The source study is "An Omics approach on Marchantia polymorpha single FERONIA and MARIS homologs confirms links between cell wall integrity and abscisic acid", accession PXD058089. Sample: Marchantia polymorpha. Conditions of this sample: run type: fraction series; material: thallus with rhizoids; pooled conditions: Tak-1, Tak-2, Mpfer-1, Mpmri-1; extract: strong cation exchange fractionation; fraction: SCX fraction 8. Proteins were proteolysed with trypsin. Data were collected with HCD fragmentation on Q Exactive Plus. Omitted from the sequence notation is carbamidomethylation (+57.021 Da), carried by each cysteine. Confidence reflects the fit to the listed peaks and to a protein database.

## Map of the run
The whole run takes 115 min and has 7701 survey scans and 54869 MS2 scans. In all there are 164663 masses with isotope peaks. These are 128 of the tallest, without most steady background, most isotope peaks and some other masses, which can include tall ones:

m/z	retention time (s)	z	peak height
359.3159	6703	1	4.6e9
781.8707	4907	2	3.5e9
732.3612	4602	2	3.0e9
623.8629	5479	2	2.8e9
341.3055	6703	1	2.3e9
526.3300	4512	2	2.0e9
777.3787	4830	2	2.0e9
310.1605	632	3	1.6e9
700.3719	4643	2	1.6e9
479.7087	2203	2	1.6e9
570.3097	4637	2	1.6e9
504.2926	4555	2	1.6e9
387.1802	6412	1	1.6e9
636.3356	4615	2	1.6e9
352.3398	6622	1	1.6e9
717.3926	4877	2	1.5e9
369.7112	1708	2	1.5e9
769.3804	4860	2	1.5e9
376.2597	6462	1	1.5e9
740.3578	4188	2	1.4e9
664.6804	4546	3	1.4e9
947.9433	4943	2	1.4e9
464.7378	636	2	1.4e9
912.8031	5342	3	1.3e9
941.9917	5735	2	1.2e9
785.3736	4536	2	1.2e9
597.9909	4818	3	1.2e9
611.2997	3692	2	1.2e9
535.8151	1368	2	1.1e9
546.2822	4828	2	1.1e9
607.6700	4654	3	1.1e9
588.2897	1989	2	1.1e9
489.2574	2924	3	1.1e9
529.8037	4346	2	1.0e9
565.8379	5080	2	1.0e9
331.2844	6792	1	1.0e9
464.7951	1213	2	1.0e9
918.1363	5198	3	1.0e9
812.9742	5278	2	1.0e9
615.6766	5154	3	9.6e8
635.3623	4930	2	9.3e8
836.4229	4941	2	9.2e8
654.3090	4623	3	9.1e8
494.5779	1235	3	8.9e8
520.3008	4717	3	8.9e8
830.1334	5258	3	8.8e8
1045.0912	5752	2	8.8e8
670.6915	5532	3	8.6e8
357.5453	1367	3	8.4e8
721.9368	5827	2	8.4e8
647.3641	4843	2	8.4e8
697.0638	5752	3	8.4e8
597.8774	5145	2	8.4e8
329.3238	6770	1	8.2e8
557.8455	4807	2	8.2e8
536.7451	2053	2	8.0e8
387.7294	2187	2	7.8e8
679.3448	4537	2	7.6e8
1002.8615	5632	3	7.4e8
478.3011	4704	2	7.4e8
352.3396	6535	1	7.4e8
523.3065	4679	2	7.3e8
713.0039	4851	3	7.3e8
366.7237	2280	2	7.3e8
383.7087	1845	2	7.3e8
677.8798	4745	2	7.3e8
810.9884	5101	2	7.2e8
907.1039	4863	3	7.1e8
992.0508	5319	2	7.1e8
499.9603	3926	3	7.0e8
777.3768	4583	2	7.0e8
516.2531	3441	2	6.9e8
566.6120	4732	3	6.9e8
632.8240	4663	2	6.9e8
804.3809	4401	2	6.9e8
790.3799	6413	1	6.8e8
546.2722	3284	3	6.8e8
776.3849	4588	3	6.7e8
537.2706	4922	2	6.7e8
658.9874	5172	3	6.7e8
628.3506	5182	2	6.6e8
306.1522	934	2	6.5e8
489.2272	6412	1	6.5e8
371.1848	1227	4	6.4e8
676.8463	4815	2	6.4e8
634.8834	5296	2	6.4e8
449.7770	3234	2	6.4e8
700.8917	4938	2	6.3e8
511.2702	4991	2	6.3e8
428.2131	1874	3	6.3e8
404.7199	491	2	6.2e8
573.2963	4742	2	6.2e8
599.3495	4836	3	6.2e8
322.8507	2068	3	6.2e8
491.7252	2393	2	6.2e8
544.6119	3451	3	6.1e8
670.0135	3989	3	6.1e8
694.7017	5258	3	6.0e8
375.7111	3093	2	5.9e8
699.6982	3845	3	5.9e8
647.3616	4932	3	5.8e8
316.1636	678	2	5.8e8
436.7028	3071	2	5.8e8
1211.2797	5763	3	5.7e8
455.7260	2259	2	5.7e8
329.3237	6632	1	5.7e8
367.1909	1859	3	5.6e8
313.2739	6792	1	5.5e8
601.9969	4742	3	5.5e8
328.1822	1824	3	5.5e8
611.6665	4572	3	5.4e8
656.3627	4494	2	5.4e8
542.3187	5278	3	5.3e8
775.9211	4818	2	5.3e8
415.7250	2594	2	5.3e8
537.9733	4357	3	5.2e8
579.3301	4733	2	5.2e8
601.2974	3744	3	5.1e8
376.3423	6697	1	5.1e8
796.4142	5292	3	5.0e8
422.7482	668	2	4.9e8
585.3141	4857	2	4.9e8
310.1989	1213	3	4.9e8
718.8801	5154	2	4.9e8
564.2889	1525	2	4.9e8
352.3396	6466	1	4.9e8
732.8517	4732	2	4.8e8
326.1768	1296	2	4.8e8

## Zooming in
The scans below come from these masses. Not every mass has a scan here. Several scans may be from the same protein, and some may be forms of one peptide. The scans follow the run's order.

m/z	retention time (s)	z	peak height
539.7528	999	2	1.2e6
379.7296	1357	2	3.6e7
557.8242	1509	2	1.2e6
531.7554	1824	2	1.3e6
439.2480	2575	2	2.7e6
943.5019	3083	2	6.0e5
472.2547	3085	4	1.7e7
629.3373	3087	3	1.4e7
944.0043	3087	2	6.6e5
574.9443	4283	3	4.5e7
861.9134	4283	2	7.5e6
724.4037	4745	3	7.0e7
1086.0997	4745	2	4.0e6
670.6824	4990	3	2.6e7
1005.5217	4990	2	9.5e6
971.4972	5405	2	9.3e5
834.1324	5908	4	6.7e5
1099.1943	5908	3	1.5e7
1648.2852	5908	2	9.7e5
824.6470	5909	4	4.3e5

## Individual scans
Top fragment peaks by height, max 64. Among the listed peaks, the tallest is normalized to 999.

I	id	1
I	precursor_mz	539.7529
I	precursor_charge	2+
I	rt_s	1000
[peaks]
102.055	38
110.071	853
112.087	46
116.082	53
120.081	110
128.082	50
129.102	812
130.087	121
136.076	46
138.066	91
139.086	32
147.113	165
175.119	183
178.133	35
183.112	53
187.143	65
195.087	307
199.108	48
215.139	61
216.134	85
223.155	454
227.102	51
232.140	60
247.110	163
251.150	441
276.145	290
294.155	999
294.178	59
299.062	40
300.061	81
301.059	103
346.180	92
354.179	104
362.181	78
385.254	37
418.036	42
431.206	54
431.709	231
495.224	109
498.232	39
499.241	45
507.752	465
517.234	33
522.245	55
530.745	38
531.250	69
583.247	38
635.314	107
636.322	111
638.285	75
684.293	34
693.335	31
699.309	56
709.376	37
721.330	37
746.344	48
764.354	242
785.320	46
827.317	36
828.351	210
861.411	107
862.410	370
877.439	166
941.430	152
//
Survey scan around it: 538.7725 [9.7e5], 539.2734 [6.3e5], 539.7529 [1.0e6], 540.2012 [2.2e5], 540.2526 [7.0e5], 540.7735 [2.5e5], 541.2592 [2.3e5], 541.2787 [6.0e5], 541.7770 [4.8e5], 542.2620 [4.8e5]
Peak identities: 110.071 [Imm-H], 129.102 [y1-H2O], 507.752 [precursor-CH4SO^2], 223.155 [a2], 251.150 [b2], 764.354 [y7-CH4SO], 828.351 [y7], 877.439 [y8-CH4SO], 147.113 [y1], 941.430 [y8], 130.087 [y1-NH3], 120.081 [Imm-F], 635.314 [y6-CH4SO], 362.181 [b3-H2O], 638.285 [b6], 294.178 [y2], 699.309 [y6], 785.320 [b7], 498.232 [y4], 102.055 [Imm-E], 530.745 [precursor-H2O^2]
Top hit: HLESNGM(ox)FK (secure)

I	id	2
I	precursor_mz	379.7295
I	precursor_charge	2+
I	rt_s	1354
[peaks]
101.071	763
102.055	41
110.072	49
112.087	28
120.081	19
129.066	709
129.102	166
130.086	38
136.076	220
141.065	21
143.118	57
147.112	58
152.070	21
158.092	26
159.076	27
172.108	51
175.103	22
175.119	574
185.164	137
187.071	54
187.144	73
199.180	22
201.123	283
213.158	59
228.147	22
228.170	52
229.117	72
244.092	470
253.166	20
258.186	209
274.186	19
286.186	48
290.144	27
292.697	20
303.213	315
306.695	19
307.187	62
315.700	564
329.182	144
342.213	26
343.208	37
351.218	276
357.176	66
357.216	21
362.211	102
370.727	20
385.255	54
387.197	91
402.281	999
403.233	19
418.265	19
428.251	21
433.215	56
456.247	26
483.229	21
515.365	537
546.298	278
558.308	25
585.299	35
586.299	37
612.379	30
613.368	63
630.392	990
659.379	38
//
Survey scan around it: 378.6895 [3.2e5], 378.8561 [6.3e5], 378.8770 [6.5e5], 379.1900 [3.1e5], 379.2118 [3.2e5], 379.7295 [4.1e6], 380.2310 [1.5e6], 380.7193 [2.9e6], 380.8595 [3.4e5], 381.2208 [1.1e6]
Peak identities: 402.281 [y3], 630.392 [y5], 101.071 [a2], 129.066 [b2], 175.119 [y1], 315.700 [y5^2], 515.365 [y4], 244.092 [b3], 303.213 [y2], 201.123 [internal DI-CO], 351.218 [y6^2], 258.186 [y4^2], 329.182 [a4], 185.164 [internal IV-CO], 229.117 [internal DI], 357.176 [b4], 613.368 [y5-NH3], 307.187 [y5-NH3^2], 213.158 [internal IV], 385.255 [y3-NH3], 187.071 [internal AD], 228.170 [internal VK], 286.186 [y2-NH3], 612.379 [y5-H2O], 112.087 [Imm-R-NH3], 159.076 [internal AD-CO], 158.092 [y1-NH3], 342.213 [y6-H2O^2], 456.247 [b5], 428.251 [a5], 370.727 [precursor-H2O^2], 306.695 [y5-H2O^2]
Top hit: GADIVKR (secure)

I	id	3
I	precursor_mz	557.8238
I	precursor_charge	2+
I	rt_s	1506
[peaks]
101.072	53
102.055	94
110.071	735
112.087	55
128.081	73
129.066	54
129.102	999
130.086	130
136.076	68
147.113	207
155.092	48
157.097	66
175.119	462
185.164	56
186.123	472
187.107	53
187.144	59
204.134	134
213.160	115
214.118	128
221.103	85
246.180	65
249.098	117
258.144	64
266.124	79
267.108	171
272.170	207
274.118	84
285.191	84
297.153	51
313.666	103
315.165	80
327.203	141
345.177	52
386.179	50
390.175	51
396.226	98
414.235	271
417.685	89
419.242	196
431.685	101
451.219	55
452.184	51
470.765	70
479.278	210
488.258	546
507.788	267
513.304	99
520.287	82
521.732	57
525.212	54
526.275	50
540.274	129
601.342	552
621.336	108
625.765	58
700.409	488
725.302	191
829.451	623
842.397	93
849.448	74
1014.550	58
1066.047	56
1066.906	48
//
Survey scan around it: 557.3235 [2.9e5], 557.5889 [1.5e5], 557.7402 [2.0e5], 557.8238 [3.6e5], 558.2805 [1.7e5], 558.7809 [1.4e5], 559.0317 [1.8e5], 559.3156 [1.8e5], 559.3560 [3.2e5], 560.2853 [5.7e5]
Peak identities: 129.102 [a2], 829.451 [y8], 601.342 [y6], 488.258 [y5], 700.409 [y7], 186.123 [internal GK], 175.119 [y1], 414.235 [b4], 507.788 [y10^2], 479.278 [y9^2], 213.160 [internal VL], 513.304 [b5], 396.226 [b4-H2O], 102.055 [Imm-E], 285.191 [b3], 315.165 [internal GKE], 470.765 [y9-NH3^2], 157.097 [b2], 258.144 [internal KE], 185.164 [internal VL-CO], 112.087 [Imm-R-NH3], 297.153 [internal GKE-H2O]
Top hit: VGKEVLGNAAR selected as M+1 (secure)

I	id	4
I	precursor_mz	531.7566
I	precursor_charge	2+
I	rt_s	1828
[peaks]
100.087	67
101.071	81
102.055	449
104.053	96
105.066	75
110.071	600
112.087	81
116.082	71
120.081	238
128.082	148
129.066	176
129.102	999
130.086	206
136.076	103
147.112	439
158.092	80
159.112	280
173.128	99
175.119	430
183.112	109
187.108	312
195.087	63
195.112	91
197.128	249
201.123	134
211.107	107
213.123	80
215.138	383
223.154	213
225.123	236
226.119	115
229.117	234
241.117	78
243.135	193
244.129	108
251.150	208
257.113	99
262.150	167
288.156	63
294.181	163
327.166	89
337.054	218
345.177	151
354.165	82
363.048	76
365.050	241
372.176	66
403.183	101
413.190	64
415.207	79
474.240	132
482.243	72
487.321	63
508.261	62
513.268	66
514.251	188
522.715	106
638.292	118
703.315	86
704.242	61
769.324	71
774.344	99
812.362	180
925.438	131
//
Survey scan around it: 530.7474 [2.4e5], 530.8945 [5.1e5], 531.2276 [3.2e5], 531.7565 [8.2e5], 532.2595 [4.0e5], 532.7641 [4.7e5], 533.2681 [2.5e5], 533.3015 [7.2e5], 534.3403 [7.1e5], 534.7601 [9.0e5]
Compared with scan 1, this peptide measures about 15.99 Da lighter. The peaks in common include scan 1's b2, b6, y1 and y2. Moved by the same mass: scan 1's b7 to 769.324, y4 to 482.243, y7 to 812.362, y8 to 925.438.
Peak identities: 129.102 [y1-H2O], 110.071 [Imm-H], 102.055 [Imm-E], 147.112 [y1], 120.081 [Imm-F], 223.154 [a2], 251.150 [b2], 130.086 [y1-NH3], 812.362 [y7], 294.181 [y2], 925.438 [y8], 638.292 [b6], 104.053 [Imm-M], 482.243 [y4], 769.324 [b7]
Top hit: HLESNGMFK (secure)

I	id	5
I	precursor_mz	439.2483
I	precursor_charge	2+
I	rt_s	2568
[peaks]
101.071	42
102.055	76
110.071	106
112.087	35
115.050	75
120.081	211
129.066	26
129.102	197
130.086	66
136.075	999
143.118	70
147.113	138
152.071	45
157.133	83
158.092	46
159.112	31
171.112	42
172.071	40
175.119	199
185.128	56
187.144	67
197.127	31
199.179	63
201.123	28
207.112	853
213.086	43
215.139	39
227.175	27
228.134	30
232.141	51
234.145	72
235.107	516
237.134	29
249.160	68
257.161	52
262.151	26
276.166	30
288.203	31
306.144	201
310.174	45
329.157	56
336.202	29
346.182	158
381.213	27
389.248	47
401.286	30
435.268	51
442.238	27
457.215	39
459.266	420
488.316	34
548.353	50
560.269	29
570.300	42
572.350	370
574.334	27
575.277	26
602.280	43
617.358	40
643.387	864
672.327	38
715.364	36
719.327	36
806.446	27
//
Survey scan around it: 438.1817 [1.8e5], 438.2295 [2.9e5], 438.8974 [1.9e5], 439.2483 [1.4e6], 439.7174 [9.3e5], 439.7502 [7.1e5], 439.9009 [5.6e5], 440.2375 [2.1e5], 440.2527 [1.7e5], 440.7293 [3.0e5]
Peak identities: 136.075 [Imm-Y], 643.387 [y6], 207.112 [a2], 235.107 [b2], 459.266 [y4], 572.350 [y5], 306.144 [b3], 175.119 [y1], 346.182 [y3], 157.133 [internal AL-CO], 199.179 [internal LI-CO], 329.157 [y3-NH3], 185.128 [internal AL], 232.141 [y2], 158.092 [y1-NH3], 172.071 [internal NG], 112.087 [Imm-R-NH3], 228.134 [internal IN], 806.446 [y7], 227.175 [internal LI], 442.238 [y4-NH3]
Top hit: AYALINGR (secure)

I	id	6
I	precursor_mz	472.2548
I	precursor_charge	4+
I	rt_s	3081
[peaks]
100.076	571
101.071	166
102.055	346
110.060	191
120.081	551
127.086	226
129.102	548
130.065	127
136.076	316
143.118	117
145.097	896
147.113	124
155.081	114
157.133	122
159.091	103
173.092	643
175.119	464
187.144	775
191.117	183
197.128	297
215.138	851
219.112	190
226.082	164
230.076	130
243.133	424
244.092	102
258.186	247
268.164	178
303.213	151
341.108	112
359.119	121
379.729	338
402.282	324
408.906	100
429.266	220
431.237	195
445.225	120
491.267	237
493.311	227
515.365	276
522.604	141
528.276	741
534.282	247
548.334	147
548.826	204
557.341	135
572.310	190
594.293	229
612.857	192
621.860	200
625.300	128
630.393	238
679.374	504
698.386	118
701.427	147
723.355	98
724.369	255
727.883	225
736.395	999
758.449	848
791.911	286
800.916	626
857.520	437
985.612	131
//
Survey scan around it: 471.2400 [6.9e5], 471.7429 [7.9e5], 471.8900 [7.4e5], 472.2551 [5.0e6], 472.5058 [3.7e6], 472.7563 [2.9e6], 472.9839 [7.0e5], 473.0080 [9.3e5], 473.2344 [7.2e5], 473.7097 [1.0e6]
Compared with scan 2, the neutral mass is about 1127.55 Da heavier. The peaks in common include scan 2's y1, y2, y3, y4, y4^2 and y5.
Peak identities: 736.395 [y13^2], 145.097 [a2], 215.138 [internal TL], 758.449 [y7], 187.144 [internal TL-CO], 173.092 [b2], 800.916 [y14^2], 679.374 [y12^2], 175.119 [y1], 857.520 [y8], 243.133 [internal LE], 102.055 [Imm-E], 379.729 [y7^2], 402.282 [y3], 197.128 [internal TL-H2O], 791.911 [y14-H2O^2], 515.365 [y4], 534.282 [y14^3], 258.186 [y4^2], 630.393 [y5], 491.267 [y13^3], 493.311 [y9^2], 727.883 [y13-NH3^2], 429.266 [y8^2], 548.826 [y10-NH3^2], 621.860 [y11^2], 612.857 [y11-H2O^2], 268.164 [b3-H2O], 101.071 [Imm-Q], 226.082 [internal EN-H2O], 303.213 [y2], 548.334 [y10-H2O^2], 701.427 [y6], 557.341 [y10^2], 985.612 [y9], 230.076 [internal ND], 359.119 [internal END], 155.081 [b2-H2O], 341.108 [internal END-H2O], 244.092 [internal EN]
Top hit: ATLENDEQKVGADIVKR (secure)

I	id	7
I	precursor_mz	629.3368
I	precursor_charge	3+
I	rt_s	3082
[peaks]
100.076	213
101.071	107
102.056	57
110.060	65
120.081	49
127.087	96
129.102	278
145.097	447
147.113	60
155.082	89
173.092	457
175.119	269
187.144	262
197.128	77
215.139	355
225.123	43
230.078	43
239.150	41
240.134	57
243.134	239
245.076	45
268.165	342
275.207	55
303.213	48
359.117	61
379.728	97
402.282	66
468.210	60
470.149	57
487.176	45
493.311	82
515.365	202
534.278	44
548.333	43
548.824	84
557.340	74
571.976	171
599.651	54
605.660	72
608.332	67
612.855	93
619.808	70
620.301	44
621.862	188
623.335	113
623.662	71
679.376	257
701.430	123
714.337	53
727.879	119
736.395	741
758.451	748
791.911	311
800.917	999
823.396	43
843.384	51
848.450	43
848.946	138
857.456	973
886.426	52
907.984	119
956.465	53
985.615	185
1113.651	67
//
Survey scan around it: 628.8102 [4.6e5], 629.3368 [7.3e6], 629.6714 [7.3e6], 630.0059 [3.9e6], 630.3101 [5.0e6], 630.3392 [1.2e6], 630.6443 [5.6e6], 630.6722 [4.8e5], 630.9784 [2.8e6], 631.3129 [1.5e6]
The same neutral mass as scan 6, in a different charge state and at about the same time. Shared peaks include scan 6's y9, y9^2, y10^2, y11^2, y12^2, y13^2, y14^2 and y14^3.
Peak identities: 800.917 [y14^2], 857.456 [y15^2], 758.451 [y7], 736.395 [y13^2], 173.092 [b2], 145.097 [a2], 215.139 [internal TL], 268.165 [b3-H2O], 791.911 [y14-H2O^2], 175.119 [y1], 187.144 [internal TL-CO], 679.376 [y12^2], 243.134 [internal LE], 515.365 [y4], 621.862 [y11^2], 985.615 [y9], 571.976 [y15^3], 848.946 [y15-NH3^2], 701.430 [y6], 727.879 [y13-NH3^2], 907.984 [y16^2], 623.335 [precursor-H2O^3], 101.071 [Imm-Q], 379.728 [y7^2], 612.855 [y11-H2O^2], 155.082 [b2-H2O], 548.824 [y10-NH3^2], 493.311 [y9^2], 197.128 [internal TL-H2O], 557.340 [y10^2], 605.660 [y16^3], 623.662 [precursor-NH3^3], 619.808 [b12-H2O^2], 402.282 [y3], 359.117 [internal END], 102.056 [Imm-E], 303.213 [y2], 245.076 [internal DE], 487.176 [internal NDEQ], 534.278 [y14^3], 620.301 [b12-NH3^2], 230.078 [internal ND], 848.450 [y15-H2O^2], 225.123 [internal LE-H2O], 548.333 [y10-H2O^2]
Top hit: ATLENDEQKVGADIVKR (secure)

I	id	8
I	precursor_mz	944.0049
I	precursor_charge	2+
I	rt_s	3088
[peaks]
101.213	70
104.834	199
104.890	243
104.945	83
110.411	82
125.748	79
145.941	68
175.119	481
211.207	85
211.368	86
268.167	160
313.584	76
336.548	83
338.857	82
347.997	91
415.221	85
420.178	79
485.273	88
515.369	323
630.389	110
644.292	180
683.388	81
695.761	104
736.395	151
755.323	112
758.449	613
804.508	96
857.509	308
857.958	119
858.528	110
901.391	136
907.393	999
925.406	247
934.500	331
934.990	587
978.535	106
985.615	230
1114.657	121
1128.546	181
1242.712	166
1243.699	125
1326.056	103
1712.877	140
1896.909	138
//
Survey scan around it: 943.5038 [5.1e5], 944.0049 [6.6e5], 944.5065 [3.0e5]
Peak identities: 758.449 [y7], 934.990 [precursor-NH3^2], 175.119 [y1], 934.500 [precursor-H2O^2], 515.369 [y4], 857.509 [y8], 985.615 [y9], 1128.546 [b10], 644.292 [b6], 1242.712 [y11], 268.167 [b3-H2O], 736.395 [y13^2], 901.391 [b8], 755.323 [b7-H2O], 630.389 [y5], 485.273 [internal EQKV], 415.221 [b4]
Top hit: ATLENDEQKVGADIVKR selected as M+1 (secure)

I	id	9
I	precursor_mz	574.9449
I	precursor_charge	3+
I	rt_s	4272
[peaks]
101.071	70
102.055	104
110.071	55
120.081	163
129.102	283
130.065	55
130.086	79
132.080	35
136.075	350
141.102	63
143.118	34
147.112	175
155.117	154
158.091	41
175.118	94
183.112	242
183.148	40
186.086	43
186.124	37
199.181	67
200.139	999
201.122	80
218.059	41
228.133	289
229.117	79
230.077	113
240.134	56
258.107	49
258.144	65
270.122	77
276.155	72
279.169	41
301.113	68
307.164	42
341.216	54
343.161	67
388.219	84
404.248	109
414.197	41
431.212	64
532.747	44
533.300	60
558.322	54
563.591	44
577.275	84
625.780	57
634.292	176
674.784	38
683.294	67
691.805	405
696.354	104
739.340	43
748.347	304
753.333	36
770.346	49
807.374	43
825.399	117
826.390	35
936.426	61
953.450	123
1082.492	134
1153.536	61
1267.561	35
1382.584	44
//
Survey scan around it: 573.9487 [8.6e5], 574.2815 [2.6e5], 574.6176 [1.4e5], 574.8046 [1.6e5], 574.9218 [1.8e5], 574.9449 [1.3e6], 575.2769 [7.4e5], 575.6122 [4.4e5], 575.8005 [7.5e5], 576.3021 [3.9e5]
Peak identities: 200.139 [a2], 691.805 [y11^2], 136.075 [Imm-Y], 748.347 [y12^2], 228.133 [b2], 129.102 [y1-H2O], 634.292 [y10^2], 147.112 [y1], 1082.492 [y8], 953.450 [y7], 825.399 [y6], 230.077 [internal DN], 404.248 [y3], 102.055 [Imm-E], 696.354 [y5], 577.275 [y9^2], 201.122 [internal ID-CO], 130.086 [y1-NH3], 229.117 [internal ID], 276.155 [y2], 101.071 [Imm-Q], 301.113 [internal DNA], 683.294 [y11-NH3^2], 343.161 [internal IDN], 258.144 [y2-H2O], 1153.536 [y9], 936.426 [y7-NH3], 533.300 [y4], 625.780 [y10-NH3^2], 341.216 [b3], 258.107 [internal EQ], 532.747 [y8-H2O^2], 1382.584 [y11], 739.340 [y12-H2O^2], 186.086 [internal NA], 807.374 [y6-H2O], 158.091 [internal NA-CO], 414.197 [internal IDNA], 753.333 [b7-NH3], 1267.561 [y10]
Top hit: NLIDNAEQEYEKEK (secure)

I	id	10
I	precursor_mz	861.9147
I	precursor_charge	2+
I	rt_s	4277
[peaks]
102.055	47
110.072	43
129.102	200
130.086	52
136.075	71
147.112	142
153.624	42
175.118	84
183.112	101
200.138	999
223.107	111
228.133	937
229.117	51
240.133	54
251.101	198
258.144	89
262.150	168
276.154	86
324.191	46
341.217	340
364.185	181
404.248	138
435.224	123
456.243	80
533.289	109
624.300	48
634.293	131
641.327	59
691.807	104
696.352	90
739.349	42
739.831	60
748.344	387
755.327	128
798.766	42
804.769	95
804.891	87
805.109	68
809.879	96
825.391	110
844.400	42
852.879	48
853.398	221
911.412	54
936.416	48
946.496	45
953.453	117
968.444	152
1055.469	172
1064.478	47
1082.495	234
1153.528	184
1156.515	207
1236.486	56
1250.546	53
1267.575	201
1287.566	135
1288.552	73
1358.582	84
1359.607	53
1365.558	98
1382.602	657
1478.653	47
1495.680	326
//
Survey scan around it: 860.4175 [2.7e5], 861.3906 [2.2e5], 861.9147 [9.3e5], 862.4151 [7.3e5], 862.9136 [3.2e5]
The same neutral mass as scan 9, in a different charge state and at about the same time. Shared peaks include that scan's y7, y8, y9, y10, y10^2, y11, y11^2 and y12^2.
Peak identities: 200.138 [a2], 228.133 [b2], 1382.602 [y11], 748.344 [y12^2], 341.217 [b3], 1495.680 [y12], 1082.495 [y8], 853.398 [precursor-NH3^2], 1267.575 [y10], 129.102 [y1-H2O], 1153.528 [y9], 147.112 [y1], 404.248 [y3], 634.293 [y10^2], 953.453 [y7], 825.391 [y6], 533.289 [y4], 691.807 [y11^2], 696.352 [y5], 258.144 [y2-H2O], 804.891 [y13^2], 276.154 [y2], 456.243 [b4], 136.075 [Imm-Y], 739.831 [y12-NH3^2], 641.327 [b6], 1250.546 [y10-NH3], 130.086 [y1-NH3], 229.117 [internal ID], 624.300 [b6-NH3], 1064.478 [y8-H2O], 102.055 [Imm-E], 1478.653 [y12-NH3], 324.191 [b3-NH3], 739.349 [y12-H2O^2]
Top hit: NLIDNAEQEYEKEK (secure)
Looks chimeric with: SYLAMTSGGVGAYSDSR (2+, m/z 861.39): 175.118 [y1], 251.101 [b2], 262.150 [y2], 364.185 [b3], 435.224 [b4], 755.327 [y7], 911.412 [y9], 968.444 [y10], 1055.469 [y11], 1156.515 [y12], 1287.566 [y13]

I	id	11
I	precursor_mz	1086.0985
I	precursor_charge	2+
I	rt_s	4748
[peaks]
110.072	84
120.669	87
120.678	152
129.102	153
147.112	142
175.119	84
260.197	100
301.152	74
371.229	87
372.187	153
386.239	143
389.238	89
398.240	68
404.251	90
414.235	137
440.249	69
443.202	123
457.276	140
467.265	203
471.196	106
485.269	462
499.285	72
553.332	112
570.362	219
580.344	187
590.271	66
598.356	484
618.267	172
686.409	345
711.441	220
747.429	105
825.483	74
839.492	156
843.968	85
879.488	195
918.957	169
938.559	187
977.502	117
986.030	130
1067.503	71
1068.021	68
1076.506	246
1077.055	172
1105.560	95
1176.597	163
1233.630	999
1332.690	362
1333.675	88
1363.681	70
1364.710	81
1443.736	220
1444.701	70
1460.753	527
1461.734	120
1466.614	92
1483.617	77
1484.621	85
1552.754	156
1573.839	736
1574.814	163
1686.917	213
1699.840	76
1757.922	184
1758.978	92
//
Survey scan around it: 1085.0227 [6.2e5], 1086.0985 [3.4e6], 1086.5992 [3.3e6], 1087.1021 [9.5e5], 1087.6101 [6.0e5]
Peak identities: 1233.630 [y11], 1573.839 [y14], 1460.753 [y13], 598.356 [b7], 485.269 [b6], 1332.690 [y12], 711.441 [b8], 1443.736 [y13-NH3], 570.362 [a7], 1686.917 [y15], 467.265 [b6-H2O], 879.488 [y16^2], 580.344 [b7-H2O], 938.559 [b10], 1176.597 [y10], 839.492 [b9], 129.102 [y1-H2O], 386.239 [y3-H2O], 147.112 [y1], 457.276 [a6], 414.235 [b5], 986.030 [y19^2], 977.502 [y8], 747.429 [y6], 1105.560 [y9], 404.251 [y3], 371.229 [internal ELK], 843.968 [y15^2], 301.152 [internal AQT], 398.240 [internal IQVG]
Top hit: LSGGVAIIQVGAQTETELKEK (secure)

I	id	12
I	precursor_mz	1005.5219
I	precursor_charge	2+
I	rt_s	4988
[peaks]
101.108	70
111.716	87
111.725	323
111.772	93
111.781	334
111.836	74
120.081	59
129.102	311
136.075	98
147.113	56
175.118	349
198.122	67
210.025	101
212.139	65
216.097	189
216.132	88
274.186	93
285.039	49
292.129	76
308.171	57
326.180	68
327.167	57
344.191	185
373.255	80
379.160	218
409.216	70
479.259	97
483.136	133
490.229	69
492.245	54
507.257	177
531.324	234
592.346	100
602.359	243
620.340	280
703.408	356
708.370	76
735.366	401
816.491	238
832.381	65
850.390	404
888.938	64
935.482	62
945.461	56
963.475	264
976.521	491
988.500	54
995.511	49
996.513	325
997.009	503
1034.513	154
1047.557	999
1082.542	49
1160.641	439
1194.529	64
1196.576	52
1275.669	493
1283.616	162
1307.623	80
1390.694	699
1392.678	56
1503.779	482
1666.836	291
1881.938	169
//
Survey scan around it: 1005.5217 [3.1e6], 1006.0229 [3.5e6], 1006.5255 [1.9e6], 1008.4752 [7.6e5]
Peak identities: 1047.557 [y10], 1390.694 [y13], 997.009 [precursor-NH3^2], 1275.669 [y12], 976.521 [y9], 1503.779 [y14], 1160.641 [y11], 850.390 [b7], 735.366 [b6], 703.408 [y7], 175.118 [y1], 996.513 [precursor-H2O^2], 1666.836 [y15], 620.340 [b5], 963.475 [b8], 602.359 [y6], 816.491 [y8], 531.324 [y5], 379.160 [internal SQY], 216.097 [internal SQ], 344.191 [b3], 507.257 [b4], 1881.938 [y17], 1034.513 [b9], 592.346 [a5], 136.075 [Imm-Y], 479.259 [a4], 274.186 [y2], 216.132 [b2], 373.255 [y3], 1307.623 [b11], 292.129 [internal QY], 101.108 [a1], 490.229 [b4-NH3], 326.180 [b3-H2O], 198.122 [b2-H2O], 832.381 [b7-H2O], 935.482 [a8], 327.167 [b3-NH3], 945.461 [b8-H2O], 492.245 [internal SQYL]
Top hit: KSQYLDDIACLTAGTVVR (secure)

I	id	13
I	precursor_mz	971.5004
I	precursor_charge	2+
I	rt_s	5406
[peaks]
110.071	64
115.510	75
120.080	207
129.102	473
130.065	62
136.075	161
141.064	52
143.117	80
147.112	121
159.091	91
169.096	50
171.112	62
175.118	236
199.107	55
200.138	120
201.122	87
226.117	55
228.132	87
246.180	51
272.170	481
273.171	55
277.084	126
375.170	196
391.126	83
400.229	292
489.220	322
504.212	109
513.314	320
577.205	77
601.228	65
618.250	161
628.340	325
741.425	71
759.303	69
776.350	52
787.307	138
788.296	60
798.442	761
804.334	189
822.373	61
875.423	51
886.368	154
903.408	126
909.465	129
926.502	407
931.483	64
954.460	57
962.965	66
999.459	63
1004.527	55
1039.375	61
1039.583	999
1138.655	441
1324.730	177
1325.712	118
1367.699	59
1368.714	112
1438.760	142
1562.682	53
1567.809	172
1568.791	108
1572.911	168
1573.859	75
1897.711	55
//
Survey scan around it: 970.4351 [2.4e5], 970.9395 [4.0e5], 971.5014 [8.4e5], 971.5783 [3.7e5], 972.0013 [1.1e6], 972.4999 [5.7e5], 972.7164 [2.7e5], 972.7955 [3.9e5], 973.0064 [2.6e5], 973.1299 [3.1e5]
Peak identities: 1039.583 [y9], 798.442 [y7], 272.170 [y2], 1138.655 [y10], 926.502 [y8], 628.340 [y5], 513.314 [y4], 400.229 [y3], 175.118 [y1], 375.170 [b3], 804.334 [b6], 1324.730 [y11], 1567.809 [y13], 618.250 [b5], 886.368 [b7-NH3], 1438.760 [y12], 787.307 [b6-NH3], 909.465 [y8-NH3], 277.084 [internal M(ox)E], 903.408 [b7], 200.138 [a2], 504.212 [b4], 159.091 [Imm-W], 228.132 [b2], 391.126 [internal M(ox)EN], 143.117 [internal GL-CO], 577.205 [internal M(ox)ENW], 741.425 [y6], 601.228 [b5-NH3], 999.459 [b8-NH3], 171.112 [internal GL], 226.117 [internal QP]
Top hit: NLM(ox)ENWVLQGLDIQPR (secure)

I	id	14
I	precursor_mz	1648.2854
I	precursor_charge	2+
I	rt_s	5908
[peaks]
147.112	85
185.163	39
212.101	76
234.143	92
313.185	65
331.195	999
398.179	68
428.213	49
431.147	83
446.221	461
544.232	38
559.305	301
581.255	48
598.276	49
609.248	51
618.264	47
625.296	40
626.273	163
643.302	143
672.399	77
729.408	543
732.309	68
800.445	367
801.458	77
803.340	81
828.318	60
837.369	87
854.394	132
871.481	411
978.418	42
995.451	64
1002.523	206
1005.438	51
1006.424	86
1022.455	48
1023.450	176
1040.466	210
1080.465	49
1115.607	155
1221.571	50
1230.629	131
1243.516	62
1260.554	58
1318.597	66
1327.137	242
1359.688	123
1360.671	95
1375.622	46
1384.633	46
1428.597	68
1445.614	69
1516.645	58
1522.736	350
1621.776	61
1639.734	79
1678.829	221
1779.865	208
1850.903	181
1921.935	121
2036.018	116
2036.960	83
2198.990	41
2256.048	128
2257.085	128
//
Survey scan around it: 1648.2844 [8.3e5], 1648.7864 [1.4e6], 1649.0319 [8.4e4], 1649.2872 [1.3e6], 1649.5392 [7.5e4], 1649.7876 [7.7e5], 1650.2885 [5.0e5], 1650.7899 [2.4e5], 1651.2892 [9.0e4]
Peak identities: 331.195 [y3], 729.408 [y7], 446.221 [y4], 871.481 [y9], 800.445 [y8], 1522.736 [y14], 559.305 [y5], 1327.137 [y25^2], 1678.829 [y16], 1040.466 [b9], 1779.865 [y17], 1002.523 [y10], 1850.903 [y18], 1023.450 [b9-NH3], 626.273 [b6-NH3], 1115.607 [y11], 643.302 [b6], 854.394 [b8], 1230.629 [y12], 2256.048 [y22], 1359.688 [y13], 1921.935 [y19], 234.143 [y2], 837.369 [b8-NH3], 147.112 [y1], 431.147 [internal SNDN], 212.101 [internal NP], 1445.614 [b13], 1428.597 [b13-NH3], 398.179 [internal PNW], 732.309 [internal PNWGYN], 1318.597 [y25-NH3^2], 313.185 [y3-H2O], 1243.516 [b11-NH3], 1260.554 [b11], 1221.571 [y23^2], 428.213 [y4-H2O], 1080.465 [b10-NH3], 1022.455 [b9-H2O], 618.264 [internal PNWGY], 1375.622 [y26-NH3^2], 625.296 [b6-H2O], 185.163 [a2]
Top hit: VLSNDNPNWGYNAATGVYEDLMAAGIIDPSK (secure)

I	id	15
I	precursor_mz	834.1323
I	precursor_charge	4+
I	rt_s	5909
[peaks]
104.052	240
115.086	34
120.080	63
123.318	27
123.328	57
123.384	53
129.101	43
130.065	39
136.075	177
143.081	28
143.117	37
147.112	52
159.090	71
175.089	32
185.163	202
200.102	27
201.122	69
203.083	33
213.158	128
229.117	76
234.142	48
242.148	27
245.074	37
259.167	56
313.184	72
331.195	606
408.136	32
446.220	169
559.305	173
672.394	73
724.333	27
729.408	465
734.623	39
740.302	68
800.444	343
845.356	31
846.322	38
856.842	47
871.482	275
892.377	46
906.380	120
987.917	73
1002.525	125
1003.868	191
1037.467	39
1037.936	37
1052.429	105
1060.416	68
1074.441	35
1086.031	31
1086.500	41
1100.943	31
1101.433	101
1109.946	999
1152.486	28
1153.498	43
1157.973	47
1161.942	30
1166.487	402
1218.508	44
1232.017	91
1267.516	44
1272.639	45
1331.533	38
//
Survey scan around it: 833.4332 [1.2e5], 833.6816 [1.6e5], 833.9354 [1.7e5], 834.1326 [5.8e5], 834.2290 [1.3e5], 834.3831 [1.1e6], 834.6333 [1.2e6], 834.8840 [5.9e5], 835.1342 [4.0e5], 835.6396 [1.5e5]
Peak identities: 331.195 [y3], 729.408 [y7], 800.444 [y8], 871.482 [y9], 104.052 [Imm-M], 185.163 [a2], 136.075 [Imm-Y], 559.305 [y5], 446.220 [y4], 213.158 [b2], 1002.525 [y10], 229.117 [internal DL], 672.394 [y6], 313.184 [y3-H2O], 159.090 [Imm-W], 201.122 [internal LS], 147.112 [y1], 234.142 [y2], 129.101 [y1-H2O], 1037.467 [y20^2], 115.086 [internal AA-CO], 203.083 [internal MA], 175.089 [internal MA-CO], 143.081 [internal AA], 242.148 [internal AGI], 200.102 [internal AAG]
Top hit: VLSNDNPNWGYNAATGVYEDLMAAGIIDPSK and a calcium ion in place of two protons (+37.947 Da), position not fixed by the fragments (uncertain)

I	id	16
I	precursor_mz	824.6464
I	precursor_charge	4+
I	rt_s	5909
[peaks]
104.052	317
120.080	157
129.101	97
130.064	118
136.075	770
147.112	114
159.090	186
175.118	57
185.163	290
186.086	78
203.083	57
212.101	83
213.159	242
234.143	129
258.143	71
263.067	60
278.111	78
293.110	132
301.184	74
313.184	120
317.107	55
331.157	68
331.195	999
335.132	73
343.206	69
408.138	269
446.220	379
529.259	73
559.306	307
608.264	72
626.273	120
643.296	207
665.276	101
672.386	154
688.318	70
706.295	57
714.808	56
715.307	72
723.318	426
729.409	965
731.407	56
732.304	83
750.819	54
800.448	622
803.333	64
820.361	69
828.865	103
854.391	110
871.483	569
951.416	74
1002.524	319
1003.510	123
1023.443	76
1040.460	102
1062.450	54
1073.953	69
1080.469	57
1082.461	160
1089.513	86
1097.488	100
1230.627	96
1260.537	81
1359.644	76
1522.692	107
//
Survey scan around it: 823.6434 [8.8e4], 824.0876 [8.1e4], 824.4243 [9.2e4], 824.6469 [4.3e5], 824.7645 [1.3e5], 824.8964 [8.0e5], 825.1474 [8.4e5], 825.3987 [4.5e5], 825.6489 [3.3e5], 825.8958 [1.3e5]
The same neutral mass as scan 14, in a different charge state and at about the same time. Recurring here: that scan's y3, y4, y5, y7, y8, y9, y10 and y12.
Peak identities: 331.195 [y3], 729.409 [y7], 136.075 [Imm-Y], 800.448 [y8], 871.483 [y9], 723.318 [b7-NH3], 446.220 [y4], 1002.524 [y10], 104.052 [Imm-M], 559.306 [y5], 185.163 [a2], 408.138 [internal YED], 213.159 [b2], 643.296 [b6], 159.090 [Imm-W], 672.386 [y6], 293.110 [internal YE], 234.143 [y2], 313.184 [y3-H2O], 626.273 [b6-NH3], 147.112 [y1], 854.391 [b8], 1040.460 [b9], 1097.488 [b10], 129.101 [y1-H2O], 1230.627 [y12], 212.101 [internal NP], 732.304 [internal PNWGYN], 1260.537 [b11], 278.111 [internal YN], 186.086 [internal NA], 1023.443 [b9-NH3], 529.259 [b5], 335.132 [internal GYN], 258.143 [internal TGV], 1080.469 [b10-NH3], 203.083 [internal MA], 317.107 [internal SND]
Top hit: VLSNDNPNWGYNAATGVYEDLMAAGIIDPSK (secure)

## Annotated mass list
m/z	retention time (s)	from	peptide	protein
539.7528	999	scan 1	HLESNGM(ox)FK	Glycosyltransferase (A0AAF6BAQ0)
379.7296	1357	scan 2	GADIVKR	RuBisCO large subunit-binding protein subunit beta, chloroplastic (A0A176VZV5)
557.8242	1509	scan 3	VGKEVLGNAAR selected as M+1	RuBisCO large subunit-binding protein subunit beta, chloroplastic (A0A176VZV5)
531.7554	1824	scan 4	HLESNGMFK	Glycosyltransferase (A0AAF6BAQ0)
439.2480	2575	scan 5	AYALINGR	Glycosyltransferase (A0AAF6BAQ0)
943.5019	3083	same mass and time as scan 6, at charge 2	ATLENDEQKVGADIVKR	RuBisCO large subunit-binding protein subunit beta, chloroplastic (A0A176VZV5)
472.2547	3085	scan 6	ATLENDEQKVGADIVKR	RuBisCO large subunit-binding protein subunit beta, chloroplastic (A0A176VZV5)
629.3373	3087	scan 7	ATLENDEQKVGADIVKR	RuBisCO large subunit-binding protein subunit beta, chloroplastic (A0A176VZV5)
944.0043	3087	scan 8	ATLENDEQKVGADIVKR selected as M+1	RuBisCO large subunit-binding protein subunit beta, chloroplastic (A0A176VZV5)
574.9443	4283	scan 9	NLIDNAEQEYEKEK	RuBisCO large subunit-binding protein subunit beta, chloroplastic (A0A176VZV5)
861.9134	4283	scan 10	NLIDNAEQEYEKEK	RuBisCO large subunit-binding protein subunit beta, chloroplastic (A0A176VZV5)
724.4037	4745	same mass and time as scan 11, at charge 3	LSGGVAIIQVGAQTETELKEK	RuBisCO large subunit-binding protein subunit beta, chloroplastic (A0A176VZV5)
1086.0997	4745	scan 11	LSGGVAIIQVGAQTETELKEK	RuBisCO large subunit-binding protein subunit beta, chloroplastic (A0A176VZV5)
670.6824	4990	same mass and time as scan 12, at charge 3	KSQYLDDIACLTAGTVVR	RuBisCO large subunit-binding protein subunit beta, chloroplastic (A0A176VZV5)
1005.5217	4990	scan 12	KSQYLDDIACLTAGTVVR	RuBisCO large subunit-binding protein subunit beta, chloroplastic (A0A176VZV5)
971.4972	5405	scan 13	NLM(ox)ENWVLQGLDIQPR	Glycosyltransferase (A0AAF6BAQ0)
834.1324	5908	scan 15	VLSNDNPNWGYNAATGVYEDLMAAGIIDPSK and a calcium ion in place of two protons (+37.947 Da), position not fixed by the fragments (only a guess)	RuBisCO large subunit-binding protein subunit beta, chloroplastic (A0A176VZV5), if the peptide is right
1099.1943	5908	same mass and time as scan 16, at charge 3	VLSNDNPNWGYNAATGVYEDLMAAGIIDPSK	RuBisCO large subunit-binding protein subunit beta, chloroplastic (A0A176VZV5)
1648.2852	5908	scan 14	VLSNDNPNWGYNAATGVYEDLMAAGIIDPSK	RuBisCO large subunit-binding protein subunit beta, chloroplastic (A0A176VZV5)
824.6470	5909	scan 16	VLSNDNPNWGYNAATGVYEDLMAAGIIDPSK	RuBisCO large subunit-binding protein subunit beta, chloroplastic (A0A176VZV5)

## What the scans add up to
- Scans 1, 4, 5 and 13: 3 peptides of Glycosyltransferase (Mp_4g17000, A0AAF6BAQ0). These scans cover residues 73-88, 174-182 and 259-266 of its 523 residues.
- Scans 2, 3, 6, 7, 8, 9, 10, 11, 12, 14 and 16: 7 peptides of RuBisCO large subunit-binding protein subunit beta, chloroplastic (AXG93_3040s1370, A0A176VZV5). These scans cover residues 352-369, 379-389, 418-431, 439-459, 498-514 and 538-568 of its 613 residues. Scan 15 may belong here too.